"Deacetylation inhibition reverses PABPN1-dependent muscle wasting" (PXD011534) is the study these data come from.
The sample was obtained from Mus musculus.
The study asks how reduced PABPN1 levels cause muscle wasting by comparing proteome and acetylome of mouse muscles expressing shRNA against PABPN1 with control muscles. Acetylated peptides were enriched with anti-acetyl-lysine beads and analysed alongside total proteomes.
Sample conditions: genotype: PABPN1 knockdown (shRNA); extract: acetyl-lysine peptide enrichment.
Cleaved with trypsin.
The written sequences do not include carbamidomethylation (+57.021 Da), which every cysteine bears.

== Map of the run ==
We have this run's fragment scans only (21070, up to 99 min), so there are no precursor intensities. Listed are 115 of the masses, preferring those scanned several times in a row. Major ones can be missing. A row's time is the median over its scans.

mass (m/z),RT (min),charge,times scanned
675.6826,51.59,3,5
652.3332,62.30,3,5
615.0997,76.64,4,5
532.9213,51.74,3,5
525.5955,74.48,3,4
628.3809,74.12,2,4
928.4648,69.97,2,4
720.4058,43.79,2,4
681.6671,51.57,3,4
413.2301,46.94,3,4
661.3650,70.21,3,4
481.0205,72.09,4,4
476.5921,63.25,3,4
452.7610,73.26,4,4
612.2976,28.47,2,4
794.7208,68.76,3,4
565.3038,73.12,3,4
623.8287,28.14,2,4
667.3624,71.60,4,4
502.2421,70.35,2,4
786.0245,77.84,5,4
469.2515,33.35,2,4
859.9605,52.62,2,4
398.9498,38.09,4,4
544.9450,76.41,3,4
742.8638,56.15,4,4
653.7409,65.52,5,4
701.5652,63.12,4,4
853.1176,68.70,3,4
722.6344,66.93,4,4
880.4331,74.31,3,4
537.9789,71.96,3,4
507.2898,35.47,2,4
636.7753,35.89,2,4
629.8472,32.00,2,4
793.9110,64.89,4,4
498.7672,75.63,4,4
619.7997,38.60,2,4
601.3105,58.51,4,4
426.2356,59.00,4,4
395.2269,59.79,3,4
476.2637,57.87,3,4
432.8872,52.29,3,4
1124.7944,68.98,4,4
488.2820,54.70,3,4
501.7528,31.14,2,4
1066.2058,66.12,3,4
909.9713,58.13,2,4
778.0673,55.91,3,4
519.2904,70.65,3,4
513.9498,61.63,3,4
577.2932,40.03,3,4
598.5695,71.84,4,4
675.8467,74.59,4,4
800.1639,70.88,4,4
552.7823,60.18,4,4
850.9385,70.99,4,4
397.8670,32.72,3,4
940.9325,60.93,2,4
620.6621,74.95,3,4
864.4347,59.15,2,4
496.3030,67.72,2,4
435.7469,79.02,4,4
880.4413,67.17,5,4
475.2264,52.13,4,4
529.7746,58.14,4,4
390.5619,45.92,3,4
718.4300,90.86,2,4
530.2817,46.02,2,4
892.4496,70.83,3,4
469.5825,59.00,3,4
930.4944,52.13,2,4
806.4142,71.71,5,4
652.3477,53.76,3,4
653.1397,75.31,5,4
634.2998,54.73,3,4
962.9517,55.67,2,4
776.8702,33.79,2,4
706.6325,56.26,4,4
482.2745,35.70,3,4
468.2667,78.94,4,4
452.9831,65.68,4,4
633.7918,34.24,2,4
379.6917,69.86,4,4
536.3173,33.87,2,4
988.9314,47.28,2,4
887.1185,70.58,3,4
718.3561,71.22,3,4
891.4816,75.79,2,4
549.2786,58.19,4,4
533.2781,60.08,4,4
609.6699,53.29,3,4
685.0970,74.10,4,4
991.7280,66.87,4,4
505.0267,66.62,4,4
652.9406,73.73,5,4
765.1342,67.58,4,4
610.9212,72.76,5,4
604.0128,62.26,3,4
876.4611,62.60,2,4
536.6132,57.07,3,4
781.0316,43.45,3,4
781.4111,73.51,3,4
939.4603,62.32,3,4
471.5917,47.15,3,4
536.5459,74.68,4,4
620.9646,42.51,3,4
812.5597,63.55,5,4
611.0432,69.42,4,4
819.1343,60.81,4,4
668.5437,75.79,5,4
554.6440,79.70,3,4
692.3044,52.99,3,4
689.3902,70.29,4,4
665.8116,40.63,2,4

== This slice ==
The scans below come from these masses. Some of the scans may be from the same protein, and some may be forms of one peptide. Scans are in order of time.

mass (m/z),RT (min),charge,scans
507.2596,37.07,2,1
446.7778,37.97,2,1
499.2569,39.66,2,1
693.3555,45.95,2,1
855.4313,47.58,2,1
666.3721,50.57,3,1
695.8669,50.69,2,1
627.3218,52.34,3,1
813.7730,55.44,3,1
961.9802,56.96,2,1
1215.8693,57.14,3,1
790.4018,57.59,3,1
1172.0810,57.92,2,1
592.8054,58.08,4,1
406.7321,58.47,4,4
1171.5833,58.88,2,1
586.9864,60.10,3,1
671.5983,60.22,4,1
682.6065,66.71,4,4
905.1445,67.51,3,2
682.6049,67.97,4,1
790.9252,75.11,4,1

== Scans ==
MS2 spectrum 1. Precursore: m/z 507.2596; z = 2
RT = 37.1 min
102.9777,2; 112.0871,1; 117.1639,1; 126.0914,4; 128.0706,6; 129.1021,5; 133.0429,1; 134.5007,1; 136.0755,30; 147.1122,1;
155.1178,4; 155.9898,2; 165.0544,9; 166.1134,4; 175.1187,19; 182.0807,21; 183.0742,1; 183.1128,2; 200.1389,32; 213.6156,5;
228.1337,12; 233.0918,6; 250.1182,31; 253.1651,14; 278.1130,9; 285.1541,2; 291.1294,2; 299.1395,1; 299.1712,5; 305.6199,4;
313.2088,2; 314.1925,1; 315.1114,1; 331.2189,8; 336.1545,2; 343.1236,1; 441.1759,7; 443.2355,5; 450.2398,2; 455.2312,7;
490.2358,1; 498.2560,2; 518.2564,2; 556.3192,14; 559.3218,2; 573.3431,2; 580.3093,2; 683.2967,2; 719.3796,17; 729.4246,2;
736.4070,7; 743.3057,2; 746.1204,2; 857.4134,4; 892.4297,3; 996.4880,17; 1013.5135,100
Ions assigned:
175.1187	y1
331.2189	y2
573.3431	y4
736.4070	y5
450.2398	y6++
278.1130	b2
441.1759	b3
683.2967	b5
313.2088	y2-H2O
314.1925	y2-NH3
443.2355	y3-NH3
556.3192	y4-NH3
719.3796	y5-NH3
250.1182	a2
498.2560	p-H2O++
1013.5135	p
112.0871	R-NH3 immonium
136.0755	Y immonium
Candidate peptides:
1. NYYLERR	0.85
2. something else	0.15

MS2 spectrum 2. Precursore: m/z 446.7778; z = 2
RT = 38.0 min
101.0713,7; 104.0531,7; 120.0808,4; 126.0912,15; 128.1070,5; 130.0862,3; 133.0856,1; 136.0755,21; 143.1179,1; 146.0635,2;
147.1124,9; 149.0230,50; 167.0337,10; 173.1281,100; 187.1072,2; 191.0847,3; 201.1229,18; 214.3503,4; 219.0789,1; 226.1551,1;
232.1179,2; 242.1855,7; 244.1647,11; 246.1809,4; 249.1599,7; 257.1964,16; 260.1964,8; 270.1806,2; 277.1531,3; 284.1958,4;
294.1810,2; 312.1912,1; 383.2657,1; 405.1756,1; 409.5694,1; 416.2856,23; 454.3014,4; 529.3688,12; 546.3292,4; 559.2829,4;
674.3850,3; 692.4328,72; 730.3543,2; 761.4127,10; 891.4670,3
Ions assigned:
147.1124	y1
246.1809	y2
416.2856	y3
529.3688	y4
692.4328	y5
201.1229	b2
130.0862	y1-NH3
173.1281	a2
242.1855	int K[Acetyl]V-CO
249.1599	int YI-CO
270.1806	int K[Acetyl]V
277.1531	int YI
284.1958	int IK[Acetyl]
383.2657	int IK[Acetyl]V
546.3292	int VYIK[Acetyl]
126.0912	K(ac)-NH3 immonium
136.0755	Y immonium
143.1179	K(ac) immonium
Candidate peptides:
1. TVYIK[Acetyl]VK	0.98

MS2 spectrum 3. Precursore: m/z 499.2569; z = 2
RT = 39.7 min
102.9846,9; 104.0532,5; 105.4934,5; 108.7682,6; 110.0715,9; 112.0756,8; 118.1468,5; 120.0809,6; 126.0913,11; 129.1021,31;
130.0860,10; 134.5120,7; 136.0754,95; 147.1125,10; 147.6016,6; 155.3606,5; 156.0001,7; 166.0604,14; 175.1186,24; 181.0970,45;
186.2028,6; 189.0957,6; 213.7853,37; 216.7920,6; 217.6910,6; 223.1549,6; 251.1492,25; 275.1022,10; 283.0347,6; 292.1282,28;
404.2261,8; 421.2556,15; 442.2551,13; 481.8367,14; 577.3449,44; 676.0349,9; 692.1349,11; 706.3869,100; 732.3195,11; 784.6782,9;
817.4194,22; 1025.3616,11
Ions assigned:
175.1186	y1
421.2556	y3
577.3449	y5
706.3869	y6
292.1282	b2
404.2261	y3-NH3
817.4194	y7-NH3
275.1022	b2-NH3
120.0809	F immonium
136.0754	Y immonium
Candidate peptides:
1. YQEGVFVR	0.75
2. something else	0.25

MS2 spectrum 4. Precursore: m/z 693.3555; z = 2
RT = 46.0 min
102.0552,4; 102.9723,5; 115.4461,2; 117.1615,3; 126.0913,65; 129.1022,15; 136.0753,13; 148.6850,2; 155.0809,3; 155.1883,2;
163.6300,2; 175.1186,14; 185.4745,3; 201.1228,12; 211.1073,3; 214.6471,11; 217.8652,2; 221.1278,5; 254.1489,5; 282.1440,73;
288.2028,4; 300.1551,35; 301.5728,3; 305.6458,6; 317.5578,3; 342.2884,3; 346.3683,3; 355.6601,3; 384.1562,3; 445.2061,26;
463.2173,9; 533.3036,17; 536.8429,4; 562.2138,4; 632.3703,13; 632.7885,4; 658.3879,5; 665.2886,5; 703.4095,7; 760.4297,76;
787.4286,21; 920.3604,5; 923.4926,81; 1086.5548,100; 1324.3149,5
Ions assigned:
175.1186	y1
288.2028	y2
533.3036	y5
632.3703	y6
703.4095	y7
760.4297	y8
923.4926	y9
1086.5548	y10
300.1551	b2
463.2173	b3
282.1440	b2-H2O
445.2061	b3-H2O
665.2886	b5-H2O
102.0552	a1
384.1562	int YYG
126.0913	K(ac)-NH3 immonium
136.0753	Y immonium
Candidate peptides:
1. EK[Acetyl]YYGAVGSTLR	0.98

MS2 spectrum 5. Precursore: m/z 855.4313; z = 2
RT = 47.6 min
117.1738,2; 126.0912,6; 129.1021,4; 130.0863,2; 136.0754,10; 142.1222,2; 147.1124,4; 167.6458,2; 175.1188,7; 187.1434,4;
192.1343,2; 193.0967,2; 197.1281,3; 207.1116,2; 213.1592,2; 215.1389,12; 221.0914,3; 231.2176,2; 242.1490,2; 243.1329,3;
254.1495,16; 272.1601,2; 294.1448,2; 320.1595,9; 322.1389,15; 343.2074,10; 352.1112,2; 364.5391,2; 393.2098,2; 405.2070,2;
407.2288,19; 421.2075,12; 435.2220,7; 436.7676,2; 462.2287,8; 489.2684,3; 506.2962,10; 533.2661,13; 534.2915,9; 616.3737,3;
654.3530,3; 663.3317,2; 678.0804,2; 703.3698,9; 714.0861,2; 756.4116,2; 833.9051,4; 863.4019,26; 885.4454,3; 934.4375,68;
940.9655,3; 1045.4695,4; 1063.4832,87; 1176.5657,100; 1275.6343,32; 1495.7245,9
Ions assigned:
175.1188	y1
405.2070	y3
462.2287	y4
533.2661	y5
703.3698	y6
863.4019	y7
934.4375	y8
1063.4832	y9
1176.5657	y10
1275.6343	y11
1495.7245	y13
215.1389	b2
272.1601	b3
435.2220	b4
534.2915	b5
1045.4695	y9-H2O
197.1281	b2-H2O
254.1495	b3-H2O
187.1434	a2
407.2288	a4
506.2962	a5
193.0967	int GY-CO
213.1592	int VL
221.0914	int GY
242.1490	int K[Acetyl]A
243.1329	int LE
320.1595	int GYV
322.1389	int TGY
421.2075	int TGYV
126.0912	K(ac)-NH3 immonium
136.0754	Y immonium
Candidate peptides:
1. LTGYVLEACK[Acetyl]AGTER	0.99

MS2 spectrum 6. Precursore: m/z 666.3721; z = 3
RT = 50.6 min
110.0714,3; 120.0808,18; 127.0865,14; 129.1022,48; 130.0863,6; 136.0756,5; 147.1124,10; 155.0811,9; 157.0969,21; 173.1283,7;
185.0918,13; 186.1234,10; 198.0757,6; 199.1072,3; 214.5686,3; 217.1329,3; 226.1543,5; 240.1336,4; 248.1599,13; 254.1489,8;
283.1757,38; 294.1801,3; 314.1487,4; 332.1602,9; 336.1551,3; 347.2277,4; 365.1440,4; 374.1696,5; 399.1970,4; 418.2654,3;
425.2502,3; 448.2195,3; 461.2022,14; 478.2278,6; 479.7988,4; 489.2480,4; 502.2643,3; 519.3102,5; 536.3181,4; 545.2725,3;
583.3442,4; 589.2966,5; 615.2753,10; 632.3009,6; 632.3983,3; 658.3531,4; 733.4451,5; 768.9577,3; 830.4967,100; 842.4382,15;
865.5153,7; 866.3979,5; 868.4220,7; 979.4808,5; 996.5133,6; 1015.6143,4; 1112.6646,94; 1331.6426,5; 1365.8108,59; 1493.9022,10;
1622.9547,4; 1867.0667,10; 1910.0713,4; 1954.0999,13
Ions assigned:
147.1124	y1
248.1599	y2
347.2277	y3
418.2654	y4
519.3102	y5
632.3983	y6
733.4451	y7
830.4967	y8
479.7988	y9++
1015.6143	y10
1112.6646	y11
1365.8108	y14
768.9577	y15++
1910.0713	y18
185.0918	b2
332.1602	b3
461.2022	b4
632.3009	b5
129.1022	y1-H2O
130.0863	y1-NH3
314.1487	b3-H2O
615.2753	b5-NH3
868.4220	b8-NH3
157.0969	a2
127.0865	int PG-CO
155.0811	int PG
186.1234	int GK
199.1072	int PT
226.1543	int KP
254.1489	int PGV
283.1757	int PGK
374.1696	int PFE
425.2502	int K[Carbamyl]PGV
448.2195	int FEK[Carbamyl]
536.3181	int PGVPGK
545.2725	int PFEK[Carbamyl]
583.3442	int PTITAV
120.0808	F immonium
Candidate peptides:
1. SPFEK[Carbamyl]PGVPGKPTITAVTK	0.90

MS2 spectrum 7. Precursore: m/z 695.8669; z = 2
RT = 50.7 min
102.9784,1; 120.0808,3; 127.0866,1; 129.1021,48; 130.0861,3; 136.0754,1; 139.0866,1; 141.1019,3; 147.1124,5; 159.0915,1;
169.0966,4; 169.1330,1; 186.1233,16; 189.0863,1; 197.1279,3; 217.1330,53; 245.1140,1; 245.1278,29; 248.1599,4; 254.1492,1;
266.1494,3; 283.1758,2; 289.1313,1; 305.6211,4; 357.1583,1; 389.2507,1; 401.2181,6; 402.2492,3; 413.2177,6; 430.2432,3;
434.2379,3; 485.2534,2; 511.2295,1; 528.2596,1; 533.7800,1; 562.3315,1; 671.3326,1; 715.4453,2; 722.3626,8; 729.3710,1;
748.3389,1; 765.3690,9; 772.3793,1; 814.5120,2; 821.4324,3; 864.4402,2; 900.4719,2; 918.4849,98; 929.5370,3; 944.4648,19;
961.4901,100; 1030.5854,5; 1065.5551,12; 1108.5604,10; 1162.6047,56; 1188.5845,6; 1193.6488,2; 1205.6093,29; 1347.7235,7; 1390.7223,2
Ions assigned:
147.1124	y1
248.1599	y2
434.2379	y3
765.3690	y5
864.4402	y6
961.4901	y7
1108.5604	y8
1205.6093	y9
186.1233	b2
283.1758	b3
430.2432	b4
129.1021	y1-H2O
130.0861	y1-NH3
748.3389	y5-NH3
944.4648	y7-NH3
1188.5845	y9-NH3
169.0966	b2-NH3
266.1494	b3-NH3
413.2177	b4-NH3
402.2492	a4
1390.7223	p
357.1583	int PVC
528.2596	int PVCK[Carbamyl]
772.3793	int PFPVCK[Carbamyl]
120.0808	F immonium
159.0915	W immonium
Candidate peptides:
1. GKPFPVCK[Carbamyl]WTK	0.90

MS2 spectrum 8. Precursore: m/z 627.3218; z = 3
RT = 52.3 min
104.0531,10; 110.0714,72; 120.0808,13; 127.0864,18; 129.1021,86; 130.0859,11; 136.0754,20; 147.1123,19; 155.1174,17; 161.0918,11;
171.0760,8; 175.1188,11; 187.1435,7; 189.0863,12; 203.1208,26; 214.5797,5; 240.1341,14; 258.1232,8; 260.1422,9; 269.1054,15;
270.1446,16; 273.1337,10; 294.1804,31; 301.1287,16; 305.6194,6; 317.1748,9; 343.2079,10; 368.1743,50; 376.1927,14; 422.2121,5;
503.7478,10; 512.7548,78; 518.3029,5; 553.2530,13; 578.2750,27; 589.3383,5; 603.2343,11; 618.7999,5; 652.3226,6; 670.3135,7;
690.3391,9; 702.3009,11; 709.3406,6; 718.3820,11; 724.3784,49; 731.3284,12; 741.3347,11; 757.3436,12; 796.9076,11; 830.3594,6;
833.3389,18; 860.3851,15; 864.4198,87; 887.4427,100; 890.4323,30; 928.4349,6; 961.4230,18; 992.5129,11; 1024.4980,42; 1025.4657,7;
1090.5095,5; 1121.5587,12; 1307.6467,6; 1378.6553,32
Ions assigned:
175.1188	y1
376.1927	y4
864.4198	y8
992.5129	y9
1121.5587	y10
1307.6467	y11
796.9076	y14++
189.0863	b2
171.0760	b2-H2O
270.1446	b3-H2O
161.0918	a2
136.0754	Y immonium
Candidate peptides:
1. STVTLAWEKPLYDGGSR	0.99
Likely co-fragmented peptide: HQGVMVGMGQKDSYVGDEAQSKR, 4+, precursor 627.55. Ions: b4 422.2121, y4 518.3029, b5 553.2530, y5 589.3383, b6 652.3226, b7 709.3406, y6 718.3820, y8 890.4323, b10 1025.4657

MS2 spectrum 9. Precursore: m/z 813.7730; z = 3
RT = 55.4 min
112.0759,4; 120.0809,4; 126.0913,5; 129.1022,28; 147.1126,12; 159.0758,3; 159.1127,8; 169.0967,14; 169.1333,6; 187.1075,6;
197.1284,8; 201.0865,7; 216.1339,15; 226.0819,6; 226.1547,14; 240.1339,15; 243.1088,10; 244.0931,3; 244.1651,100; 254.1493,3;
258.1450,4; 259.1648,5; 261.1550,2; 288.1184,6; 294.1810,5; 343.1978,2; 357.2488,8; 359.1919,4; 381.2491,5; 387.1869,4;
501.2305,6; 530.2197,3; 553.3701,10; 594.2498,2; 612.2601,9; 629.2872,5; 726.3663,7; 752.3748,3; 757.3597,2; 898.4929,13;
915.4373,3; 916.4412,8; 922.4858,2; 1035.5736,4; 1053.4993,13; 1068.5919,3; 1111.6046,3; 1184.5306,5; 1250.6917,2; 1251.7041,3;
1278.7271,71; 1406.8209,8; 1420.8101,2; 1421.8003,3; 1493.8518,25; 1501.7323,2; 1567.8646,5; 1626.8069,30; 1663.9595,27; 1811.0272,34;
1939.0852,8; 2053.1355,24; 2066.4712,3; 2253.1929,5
Ions assigned:
147.1126	y1
244.1651	y2
357.2488	y3
553.3701	y5
898.4929	y8
1068.5919	y9
1278.7271	y11
1406.8209	y12
1493.8518	y13
1663.9595	y15
1811.0272	y16
1939.0852	y17
2053.1355	y18
2253.1929	y20
187.1075	b2
258.1450	b3
387.1869	b4
501.2305	b5
629.2872	b6
129.1022	y1-H2O
226.1547	y2-H2O
169.0967	b2-H2O
240.1339	b3-H2O
612.2601	b6-NH3
159.1127	a2
359.1919	a4
159.0758	int SA
169.1333	int PV-CO
197.1284	int PV
201.0865	int AE
216.1339	int SK
226.0819	int EN-H2O
243.1088	int NQ
244.0931	int EN
288.1184	int SAE
381.2491	int PLK[Acetyl]
726.3663	int PLK[Acetyl]SEE
120.0809	F immonium
126.0913	K(ac)-NH3 immonium
Candidate peptides:
1. VSAENQFGISKPLK[Acetyl]SEEPVIPK	0.99

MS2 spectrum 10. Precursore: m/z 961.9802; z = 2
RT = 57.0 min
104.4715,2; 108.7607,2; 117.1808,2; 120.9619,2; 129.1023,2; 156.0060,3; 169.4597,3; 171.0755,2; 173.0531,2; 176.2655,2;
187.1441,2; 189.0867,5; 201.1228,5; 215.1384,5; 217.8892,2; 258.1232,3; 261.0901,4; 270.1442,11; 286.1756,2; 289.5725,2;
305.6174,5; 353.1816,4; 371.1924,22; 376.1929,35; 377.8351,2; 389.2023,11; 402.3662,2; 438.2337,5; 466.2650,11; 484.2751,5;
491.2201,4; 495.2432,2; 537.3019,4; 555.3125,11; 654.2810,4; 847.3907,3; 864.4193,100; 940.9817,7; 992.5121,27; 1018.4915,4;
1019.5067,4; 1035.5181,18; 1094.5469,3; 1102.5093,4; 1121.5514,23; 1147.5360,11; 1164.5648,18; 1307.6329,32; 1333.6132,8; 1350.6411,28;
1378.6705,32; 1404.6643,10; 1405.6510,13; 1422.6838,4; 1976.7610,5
Relative to scan 8, this peptide measures about 43.00 Da heavier. Recurring here: scan 8's b2, y4 and y8. Shifted by that mass: that scan's y9 to 1035.5181, y10 to 1164.5648, y11 to 1350.6411.
Ions assigned:
376.1929	y4
491.2201	y5
654.2810	y6
864.4193	y8
1035.5181	y9
1164.5648	y10
1350.6411	y11
189.0867	b2
389.2023	b4
847.3907	y8-NH3
1018.4915	y9-NH3
1147.5360	y10-NH3
1333.6132	y11-NH3
171.0755	b2-H2O
270.1442	b3-H2O
371.1924	b4-H2O
484.2751	b5-H2O
555.3125	b6-H2O
187.1441	int TL-CO
201.1228	int TV
215.1384	int TL
258.1232	int AW
286.1756	int TLA
Candidate peptides:
1. STVTLAWEK[Carbamyl]PLYDGGSR	0.90

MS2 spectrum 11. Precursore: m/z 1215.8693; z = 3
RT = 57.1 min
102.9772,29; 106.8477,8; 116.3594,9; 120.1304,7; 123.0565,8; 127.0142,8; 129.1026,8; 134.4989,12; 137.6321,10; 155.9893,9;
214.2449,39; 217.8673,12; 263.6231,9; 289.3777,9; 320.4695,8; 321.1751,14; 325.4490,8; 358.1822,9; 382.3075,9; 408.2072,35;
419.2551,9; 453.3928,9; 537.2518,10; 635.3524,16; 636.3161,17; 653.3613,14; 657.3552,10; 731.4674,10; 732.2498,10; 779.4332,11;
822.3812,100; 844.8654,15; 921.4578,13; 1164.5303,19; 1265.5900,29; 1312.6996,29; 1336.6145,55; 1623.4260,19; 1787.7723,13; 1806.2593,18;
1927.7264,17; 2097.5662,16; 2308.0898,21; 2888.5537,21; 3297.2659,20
Ions assigned:
321.1751	y3
408.2072	y4
537.2518	y5
636.3161	y6
822.3812	y8
921.4578	y9
1164.5303	y11
1265.5900	y12
1336.6145	y13
653.3613	b6
129.1026	y1-H2O
635.3524	b6-H2O
Candidate peptides:
1. THTLTVMTDEQEDEGVYTCVATNEVGEVESSSK	0.90

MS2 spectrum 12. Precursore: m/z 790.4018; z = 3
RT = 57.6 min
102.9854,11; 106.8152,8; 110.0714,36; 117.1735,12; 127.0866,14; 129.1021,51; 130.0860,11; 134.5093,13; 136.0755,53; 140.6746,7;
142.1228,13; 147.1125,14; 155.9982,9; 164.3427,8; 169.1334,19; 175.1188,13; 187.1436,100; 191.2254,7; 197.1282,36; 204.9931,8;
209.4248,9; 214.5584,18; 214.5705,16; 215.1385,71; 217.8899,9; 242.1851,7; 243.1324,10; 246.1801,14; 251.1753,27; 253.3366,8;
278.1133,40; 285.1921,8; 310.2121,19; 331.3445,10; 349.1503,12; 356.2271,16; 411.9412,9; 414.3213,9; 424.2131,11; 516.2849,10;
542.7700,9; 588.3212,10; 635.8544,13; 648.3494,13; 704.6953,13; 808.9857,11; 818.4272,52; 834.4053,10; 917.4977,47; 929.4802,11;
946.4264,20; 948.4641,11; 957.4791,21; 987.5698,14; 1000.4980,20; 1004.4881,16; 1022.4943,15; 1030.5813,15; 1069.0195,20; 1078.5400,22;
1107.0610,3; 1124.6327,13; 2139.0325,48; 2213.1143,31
Ions assigned:
175.1188	y1
516.2849	y4
818.4272	y6
917.4977	y7
1030.5813	y8
215.1385	b2
948.4641	y15-NH3++
197.1282	b2-H2O
310.2121	b3-H2O
187.1436	a2
110.0714	H immonium
136.0755	Y immonium
Candidate peptides:
1. ITIENTEHYTHLVMK[Carbamyl]NVQR	0.40
2. something else	0.60

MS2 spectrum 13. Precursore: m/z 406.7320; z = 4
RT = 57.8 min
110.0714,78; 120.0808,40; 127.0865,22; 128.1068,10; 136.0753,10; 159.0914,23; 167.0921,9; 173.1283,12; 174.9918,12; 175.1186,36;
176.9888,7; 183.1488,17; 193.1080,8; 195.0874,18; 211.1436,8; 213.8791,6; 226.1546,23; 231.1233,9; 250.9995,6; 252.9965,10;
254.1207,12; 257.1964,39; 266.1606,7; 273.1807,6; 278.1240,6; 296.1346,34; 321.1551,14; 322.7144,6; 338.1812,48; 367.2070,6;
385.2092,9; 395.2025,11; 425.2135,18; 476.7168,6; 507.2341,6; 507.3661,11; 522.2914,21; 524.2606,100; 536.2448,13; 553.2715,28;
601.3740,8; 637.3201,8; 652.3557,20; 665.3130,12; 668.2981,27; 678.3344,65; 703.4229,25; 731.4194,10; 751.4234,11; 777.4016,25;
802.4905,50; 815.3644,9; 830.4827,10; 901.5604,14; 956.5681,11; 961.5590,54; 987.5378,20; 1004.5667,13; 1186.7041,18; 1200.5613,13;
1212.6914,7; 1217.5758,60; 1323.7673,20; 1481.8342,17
Ions assigned:
175.1186	y1
338.1812	y2
524.2606	y3
652.3557	y4
751.4234	y5
961.5590	y7
395.2025	b4
321.1551	y2-NH3
507.2341	y3-NH3
254.1207	y3-NH3++
173.1283	a2
367.2070	a4
278.1240	int TGH-H2O
296.1346	int TGH
110.0714	H immonium
136.0753	Y immonium
159.0914	W immonium
Candidate peptides:
1. VTGHPK[Acetyl]PIVKWYR as its M+1 isotope	0.80
2. something else	0.20

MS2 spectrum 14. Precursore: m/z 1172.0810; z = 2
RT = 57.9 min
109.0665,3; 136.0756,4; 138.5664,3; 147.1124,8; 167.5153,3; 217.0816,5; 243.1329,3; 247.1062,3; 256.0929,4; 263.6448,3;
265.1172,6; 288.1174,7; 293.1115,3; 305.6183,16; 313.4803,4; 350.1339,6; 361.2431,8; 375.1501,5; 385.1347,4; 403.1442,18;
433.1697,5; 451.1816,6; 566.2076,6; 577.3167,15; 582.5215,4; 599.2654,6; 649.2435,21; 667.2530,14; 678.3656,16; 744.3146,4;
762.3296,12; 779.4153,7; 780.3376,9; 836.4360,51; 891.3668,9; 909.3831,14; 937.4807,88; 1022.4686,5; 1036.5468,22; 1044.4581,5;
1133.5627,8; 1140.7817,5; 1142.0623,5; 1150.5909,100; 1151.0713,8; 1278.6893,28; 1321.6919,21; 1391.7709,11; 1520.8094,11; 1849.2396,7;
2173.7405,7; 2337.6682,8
Ions assigned:
147.1124	y1
361.2431	y3
577.3167	y5
678.3656	y6
779.4153	y7
836.4360	y8
937.4807	y9
1036.5468	y10
1150.5909	y11
217.0816	b2
403.1442	b4
566.2076	b5
667.2530	b6
780.3376	b7
909.3831	b8
1022.4686	b9
1133.5627	y11-NH3
256.0929	b3-H2O
385.1347	b4-H2O
649.2435	b6-H2O
762.3296	b7-H2O
891.3668	b8-H2O
375.1501	a4
243.1329	int LE
247.1062	int YT-H2O
265.1172	int YT
288.1174	int TGE
293.1115	int EY
350.1339	int GEY
451.1816	int TGEY
136.0756	Y immonium
Candidate peptides:
1. DTGEYTLELK[Acetyl]NVTGTTSETIK as its M+1 isotope	0.99

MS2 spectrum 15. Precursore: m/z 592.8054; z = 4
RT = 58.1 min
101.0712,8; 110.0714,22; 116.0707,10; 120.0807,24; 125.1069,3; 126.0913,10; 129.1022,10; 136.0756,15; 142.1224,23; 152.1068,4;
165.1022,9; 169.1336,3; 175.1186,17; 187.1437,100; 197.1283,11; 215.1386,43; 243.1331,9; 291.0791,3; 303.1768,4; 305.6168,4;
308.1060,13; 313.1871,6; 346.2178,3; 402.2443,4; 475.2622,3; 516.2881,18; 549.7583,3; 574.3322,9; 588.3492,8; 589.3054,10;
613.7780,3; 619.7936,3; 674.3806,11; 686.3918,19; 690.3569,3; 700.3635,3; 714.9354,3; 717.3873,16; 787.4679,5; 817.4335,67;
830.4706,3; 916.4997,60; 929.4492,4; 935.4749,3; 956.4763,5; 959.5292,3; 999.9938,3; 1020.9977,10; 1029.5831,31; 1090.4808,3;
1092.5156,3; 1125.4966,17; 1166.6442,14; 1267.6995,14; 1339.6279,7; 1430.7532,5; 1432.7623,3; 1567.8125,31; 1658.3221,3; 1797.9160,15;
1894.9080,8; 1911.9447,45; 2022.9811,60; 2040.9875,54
Ions assigned:
175.1186	y1
303.1768	y2
402.2443	y3
516.2881	y4
686.3918	y5
817.4335	y6
916.4997	y7
1029.5831	y8
1166.6442	y9
1267.6995	y10
1430.7532	y11
1567.8125	y12
1797.9160	y14
1911.9447	y15
956.4763	y15++
2040.9875	y16
1020.9977	y16++
215.1386	b2
1339.6279	b11
1894.9080	y15-NH3
2022.9811	y16-H2O
197.1283	b2-H2O
187.1437	a2
243.1331	int IE
101.0712	Q immonium
110.0714	H immonium
126.0913	K(ac)-NH3 immonium
136.0756	Y immonium
Candidate peptides:
1. ITIENTEHYTHLVMK[Acetyl]NVQR	0.99

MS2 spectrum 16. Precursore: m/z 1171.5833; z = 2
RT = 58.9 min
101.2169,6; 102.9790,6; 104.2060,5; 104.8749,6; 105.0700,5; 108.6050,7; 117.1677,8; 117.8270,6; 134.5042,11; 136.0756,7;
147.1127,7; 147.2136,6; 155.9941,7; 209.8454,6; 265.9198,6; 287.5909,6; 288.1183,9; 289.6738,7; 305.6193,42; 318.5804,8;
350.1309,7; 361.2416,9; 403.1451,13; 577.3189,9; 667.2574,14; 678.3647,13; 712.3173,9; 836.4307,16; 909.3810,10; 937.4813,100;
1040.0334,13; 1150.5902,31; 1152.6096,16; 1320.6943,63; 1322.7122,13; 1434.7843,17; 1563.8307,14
Ions assigned:
147.1127	y1
361.2416	y3
577.3189	y5
678.3647	y6
836.4307	y8
937.4813	y9
1150.5902	y11
1320.6943	y12
403.1451	b4
667.2574	b6
909.3810	b8
288.1183	int TGE
350.1309	int GEY
136.0756	Y immonium
Candidate peptides:
1. DTGEYTLELK[Acetyl]NVTGTTSETIK	0.99

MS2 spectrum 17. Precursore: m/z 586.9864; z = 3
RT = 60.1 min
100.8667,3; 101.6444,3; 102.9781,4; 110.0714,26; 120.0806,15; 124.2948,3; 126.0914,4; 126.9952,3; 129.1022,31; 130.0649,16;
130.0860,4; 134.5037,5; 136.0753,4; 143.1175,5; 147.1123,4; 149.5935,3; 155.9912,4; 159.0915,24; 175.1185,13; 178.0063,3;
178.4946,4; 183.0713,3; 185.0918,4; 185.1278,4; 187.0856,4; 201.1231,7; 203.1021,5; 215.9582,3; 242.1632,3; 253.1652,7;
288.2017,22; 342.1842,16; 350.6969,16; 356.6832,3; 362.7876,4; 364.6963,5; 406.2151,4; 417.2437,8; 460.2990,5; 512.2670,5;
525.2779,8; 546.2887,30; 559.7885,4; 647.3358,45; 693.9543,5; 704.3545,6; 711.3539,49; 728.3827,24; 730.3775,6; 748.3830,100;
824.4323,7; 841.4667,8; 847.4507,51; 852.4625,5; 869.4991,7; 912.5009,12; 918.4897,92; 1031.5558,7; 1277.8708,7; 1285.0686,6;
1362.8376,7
Ions assigned:
175.1185	y1
288.2017	y2
417.2437	y3
546.2887	y4
647.3358	y5
748.3830	y6
847.4507	y7
918.4897	y8
728.3827	b5
364.6963	b5++
841.4667	b6
912.5009	b7
730.3775	y6-H2O
120.0806	b2-H2O++
525.2779	b4-NH3
711.3539	b5-NH3
824.4323	b6-NH3
185.0918	int TT-H2O
185.1278	int IA
201.1231	int VT
203.1021	int TT
159.0915	W immonium
Candidate peptides:
1. KQNK[Carbamyl]WIAVTTEEIR	0.85
2. something else	0.15

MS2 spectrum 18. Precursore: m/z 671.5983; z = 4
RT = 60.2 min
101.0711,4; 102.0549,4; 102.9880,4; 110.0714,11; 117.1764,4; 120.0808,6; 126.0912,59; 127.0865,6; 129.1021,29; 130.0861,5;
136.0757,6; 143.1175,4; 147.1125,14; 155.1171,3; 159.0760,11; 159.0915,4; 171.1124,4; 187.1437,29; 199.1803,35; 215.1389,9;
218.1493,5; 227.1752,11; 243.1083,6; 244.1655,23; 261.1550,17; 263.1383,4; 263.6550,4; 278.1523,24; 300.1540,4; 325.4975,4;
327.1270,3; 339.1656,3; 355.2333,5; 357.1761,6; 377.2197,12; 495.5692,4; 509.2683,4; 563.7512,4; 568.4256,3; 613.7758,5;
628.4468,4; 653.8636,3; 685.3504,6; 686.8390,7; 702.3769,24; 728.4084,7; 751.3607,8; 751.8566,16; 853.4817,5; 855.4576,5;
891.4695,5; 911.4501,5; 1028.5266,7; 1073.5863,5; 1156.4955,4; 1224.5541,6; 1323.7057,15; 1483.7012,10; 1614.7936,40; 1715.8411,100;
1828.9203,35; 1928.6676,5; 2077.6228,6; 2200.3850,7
Ions assigned:
147.1125	y1
278.1523	y2
377.2197	y3
728.4084	y6
891.4695	y7
1028.5266	y8
686.8390	y11++
751.3607	y12++
1614.7936	y13
1715.8411	y14
1828.9203	y15
227.1752	b2
355.2333	b3
685.3504	b6
855.4576	b7
129.1021	y1-H2O
130.0861	y1-NH3
1483.7012	y12-H2O
199.1803	a2
187.1437	int IT-CO
215.1389	int IT
243.1083	int QN
300.1540	int EK[Acetyl]
339.1656	int IEN-H2O
357.1761	int IEN
101.0711	Q immonium
102.0549	E immonium
110.0714	H immonium
126.0912	K(ac)-NH3 immonium
136.0757	Y immonium
143.1175	K(ac) immonium
Candidate peptides:
1. LLQNSEK[Acetyl]ITIENTEHYTHLVMK	0.99

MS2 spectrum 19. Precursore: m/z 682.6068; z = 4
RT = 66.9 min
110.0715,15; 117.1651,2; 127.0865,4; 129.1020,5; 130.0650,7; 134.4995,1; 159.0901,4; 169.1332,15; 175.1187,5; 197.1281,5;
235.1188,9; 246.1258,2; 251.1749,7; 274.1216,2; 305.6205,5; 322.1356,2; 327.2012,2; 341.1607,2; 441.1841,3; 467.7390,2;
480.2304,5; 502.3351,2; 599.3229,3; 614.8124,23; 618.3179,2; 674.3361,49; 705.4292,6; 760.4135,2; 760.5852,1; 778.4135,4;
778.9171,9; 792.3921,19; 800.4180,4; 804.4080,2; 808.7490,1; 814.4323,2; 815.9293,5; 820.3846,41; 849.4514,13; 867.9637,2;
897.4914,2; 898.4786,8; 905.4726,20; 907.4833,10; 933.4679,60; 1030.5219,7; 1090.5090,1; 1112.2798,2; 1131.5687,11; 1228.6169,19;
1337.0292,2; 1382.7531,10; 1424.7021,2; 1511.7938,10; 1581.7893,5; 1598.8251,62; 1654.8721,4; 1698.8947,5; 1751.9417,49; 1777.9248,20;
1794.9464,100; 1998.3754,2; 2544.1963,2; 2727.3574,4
Ions assigned: none
Candidate peptides: unassigned

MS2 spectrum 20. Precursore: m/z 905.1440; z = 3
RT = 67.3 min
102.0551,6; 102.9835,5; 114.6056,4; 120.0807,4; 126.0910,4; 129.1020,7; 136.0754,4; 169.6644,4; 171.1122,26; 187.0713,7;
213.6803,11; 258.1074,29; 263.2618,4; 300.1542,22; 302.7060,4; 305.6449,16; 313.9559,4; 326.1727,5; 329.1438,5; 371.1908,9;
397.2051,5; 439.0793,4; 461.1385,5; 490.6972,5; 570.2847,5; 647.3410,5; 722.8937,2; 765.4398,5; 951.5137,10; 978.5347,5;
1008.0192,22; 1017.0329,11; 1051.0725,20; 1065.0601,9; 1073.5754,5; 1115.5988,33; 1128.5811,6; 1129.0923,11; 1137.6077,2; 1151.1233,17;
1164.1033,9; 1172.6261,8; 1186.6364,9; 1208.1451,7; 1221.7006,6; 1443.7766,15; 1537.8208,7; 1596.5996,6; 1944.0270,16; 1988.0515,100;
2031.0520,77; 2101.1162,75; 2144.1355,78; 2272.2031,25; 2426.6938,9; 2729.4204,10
Ions assigned: none
Candidate peptides: no reliable match

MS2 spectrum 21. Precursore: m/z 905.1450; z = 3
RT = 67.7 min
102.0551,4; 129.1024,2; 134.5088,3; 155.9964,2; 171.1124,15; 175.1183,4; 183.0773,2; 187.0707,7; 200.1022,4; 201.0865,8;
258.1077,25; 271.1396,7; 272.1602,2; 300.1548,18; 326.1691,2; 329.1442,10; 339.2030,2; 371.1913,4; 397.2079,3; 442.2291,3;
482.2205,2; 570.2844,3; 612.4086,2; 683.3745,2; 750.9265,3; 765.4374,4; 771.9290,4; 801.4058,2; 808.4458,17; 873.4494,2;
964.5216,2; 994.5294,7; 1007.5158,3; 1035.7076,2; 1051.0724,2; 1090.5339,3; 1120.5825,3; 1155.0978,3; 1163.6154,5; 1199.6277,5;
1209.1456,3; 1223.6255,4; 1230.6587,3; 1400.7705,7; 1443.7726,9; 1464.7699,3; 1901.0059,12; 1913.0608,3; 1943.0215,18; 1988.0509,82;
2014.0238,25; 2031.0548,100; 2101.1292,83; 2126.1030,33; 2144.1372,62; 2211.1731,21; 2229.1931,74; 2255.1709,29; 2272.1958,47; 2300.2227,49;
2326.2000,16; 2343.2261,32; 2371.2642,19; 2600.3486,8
Ions assigned:
175.1183	y1
808.4458	y5
1230.6587	y9
1443.7726	y11
771.9290	y12++
2031.0548	y16
2144.1372	y17
2272.1958	y18
2343.2261	y19
2600.3486	y22
171.1124	b2
300.1548	b3
371.1913	b4
442.2291	b5
570.2844	b6
683.3745	b7
2014.0238	y16-NH3
1007.5158	y16-NH3++
2255.1709	y18-NH3
2326.2000	y19-NH3
1163.6154	y19-NH3++
272.1602	a3
183.0773	int EA-H2O
187.0707	int GE
200.1022	int AQ
201.0865	int EA
258.1077	int GEA
271.1396	int AAQ
326.1691	int LPD
329.1442	int GEAA
102.0551	E immonium
Candidate peptides:
1. LGEAAQLSCQIVGRPLPDIK[Carbamyl]WYR	0.25
2. something else	0.75

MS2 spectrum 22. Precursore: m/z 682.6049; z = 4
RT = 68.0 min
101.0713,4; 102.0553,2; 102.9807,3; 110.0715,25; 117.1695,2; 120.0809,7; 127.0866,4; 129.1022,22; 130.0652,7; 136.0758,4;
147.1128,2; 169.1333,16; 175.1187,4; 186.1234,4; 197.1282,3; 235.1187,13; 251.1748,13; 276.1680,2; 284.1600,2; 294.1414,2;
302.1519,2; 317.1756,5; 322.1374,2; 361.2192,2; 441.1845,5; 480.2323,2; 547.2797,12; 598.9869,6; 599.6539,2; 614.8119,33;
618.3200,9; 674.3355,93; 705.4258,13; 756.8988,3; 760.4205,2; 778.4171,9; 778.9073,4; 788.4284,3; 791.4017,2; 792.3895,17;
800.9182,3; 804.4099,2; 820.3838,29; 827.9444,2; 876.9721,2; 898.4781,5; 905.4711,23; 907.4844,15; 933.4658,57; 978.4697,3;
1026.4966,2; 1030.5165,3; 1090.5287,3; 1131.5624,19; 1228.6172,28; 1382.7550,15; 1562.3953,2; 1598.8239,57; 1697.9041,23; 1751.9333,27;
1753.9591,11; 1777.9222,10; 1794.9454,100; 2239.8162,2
Ions assigned: none
Candidate peptides: unknown

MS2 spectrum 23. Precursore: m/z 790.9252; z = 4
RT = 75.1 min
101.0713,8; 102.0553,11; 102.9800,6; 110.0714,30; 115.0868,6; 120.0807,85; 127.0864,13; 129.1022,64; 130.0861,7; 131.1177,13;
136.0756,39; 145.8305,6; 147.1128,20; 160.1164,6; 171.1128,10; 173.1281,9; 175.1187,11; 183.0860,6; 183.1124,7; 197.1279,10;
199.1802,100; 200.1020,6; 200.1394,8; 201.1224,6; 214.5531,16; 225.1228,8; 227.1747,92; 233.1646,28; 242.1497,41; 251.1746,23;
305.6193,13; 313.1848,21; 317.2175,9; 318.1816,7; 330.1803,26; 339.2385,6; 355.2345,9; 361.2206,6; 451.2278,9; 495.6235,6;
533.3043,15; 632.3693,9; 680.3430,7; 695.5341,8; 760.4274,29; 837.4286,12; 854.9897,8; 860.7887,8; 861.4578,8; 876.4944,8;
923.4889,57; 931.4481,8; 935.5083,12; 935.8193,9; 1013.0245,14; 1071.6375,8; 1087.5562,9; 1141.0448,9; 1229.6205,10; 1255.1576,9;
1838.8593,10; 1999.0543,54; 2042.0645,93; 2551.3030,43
Ions assigned:
175.1187	y1
533.3043	y5
632.3693	y6
760.4274	y8
923.4889	y9
227.1747	b2
199.1802	a2
313.1848	int LQA
339.2385	int PLK
355.2345	int LLQ
101.0713	Q immonium
102.0553	E immonium
110.0714	H immonium
120.0807	F immonium
136.0756	Y immonium
Candidate peptides:
1. LLLQAAPQFHPGYPLKEK[Acetyl]YYGAVGSTLR as its M+1 isotope	0.30
2. LLLQAAPQFHPGYPLK[Acetyl]EKYYGAVGSTLR as its M+1 isotope	0.15
3. LLLQAAPQ[Deamidated]FHPGYPLK[Acetyl]EKYYGAVGSTLR	0.10
4. LLLQ[Deamidated]AAPQFHPGYPLK[Acetyl]EKYYGAVGSTLR	0.05
5. something else	0.40

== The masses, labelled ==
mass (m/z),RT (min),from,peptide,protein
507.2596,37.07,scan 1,NYYLERR,Ttn
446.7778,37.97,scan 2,TVYIK[Acetyl]VK,Ttn
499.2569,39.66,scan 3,YQEGVFVR (uncertain),"Ttn, if the peptide is right"
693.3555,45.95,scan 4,EK[Acetyl]YYGAVGSTLR,Ttn
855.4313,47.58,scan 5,LTGYVLEACK[Acetyl]AGTER,Ttn
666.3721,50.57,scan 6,SPFEK[Carbamyl]PGVPGKPTITAVTK,Ttn
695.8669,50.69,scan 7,GKPFPVCK[Carbamyl]WTK,Ttn
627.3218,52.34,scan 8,STVTLAWEKPLYDGGSR,Ttn
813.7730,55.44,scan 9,VSAENQFGISKPLK[Acetyl]SEEPVIPK,Ttn
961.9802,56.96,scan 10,STVTLAWEK[Carbamyl]PLYDGGSR,Ttn
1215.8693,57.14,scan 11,THTLTVMTDEQEDEGVYTCVATNEVGEVESSSK,Ttn
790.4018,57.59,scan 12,ITIENTEHYTHLVMK[Carbamyl]NVQR (only a guess),"Ttn, if the peptide is right"
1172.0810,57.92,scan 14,DTGEYTLELK[Acetyl]NVTGTTSETIK as its M+1 isotope,Ttn
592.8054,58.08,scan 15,ITIENTEHYTHLVMK[Acetyl]NVQR,Ttn
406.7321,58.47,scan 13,VTGHPK[Acetyl]PIVKWYR as its M+1 isotope (uncertain),"Ttn, if the peptide is right"
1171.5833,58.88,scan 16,DTGEYTLELK[Acetyl]NVTGTTSETIK,Ttn
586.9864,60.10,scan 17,KQNK[Carbamyl]WIAVTTEEIR,Ttn
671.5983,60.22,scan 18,LLQNSEK[Acetyl]ITIENTEHYTHLVMK,Ttn
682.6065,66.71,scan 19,unknown,-
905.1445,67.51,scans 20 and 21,LGEAAQLSCQIVGRPLPDIK[Carbamyl]WYR (only a guess),"Ttn, if the peptide is right"
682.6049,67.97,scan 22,unknown,-
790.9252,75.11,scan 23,LLLQAAPQFHPGYPLKEK[Acetyl]YYGAVGSTLR as its M+1 isotope (only a guess),"Ttn, if the peptide is right"

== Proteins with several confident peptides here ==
- Scans 1, 2, 4, 5, 6, 7, 8, 9, 10, 11, 14, 15, 16, 17 and 18: 13 peptides of Titin (Ttn, A2ASS6). These scans cover residues 31438-31469, 31594-31614, 31951-31961, 32006-32012, 32091-32112, 32376-32408, 32425-32436, 32457-32482, 32609-32627, 32647-32653 and 32656-32669 of its 35213 residues. Scans 3, 12, 13, 21 and 23 may belong here too.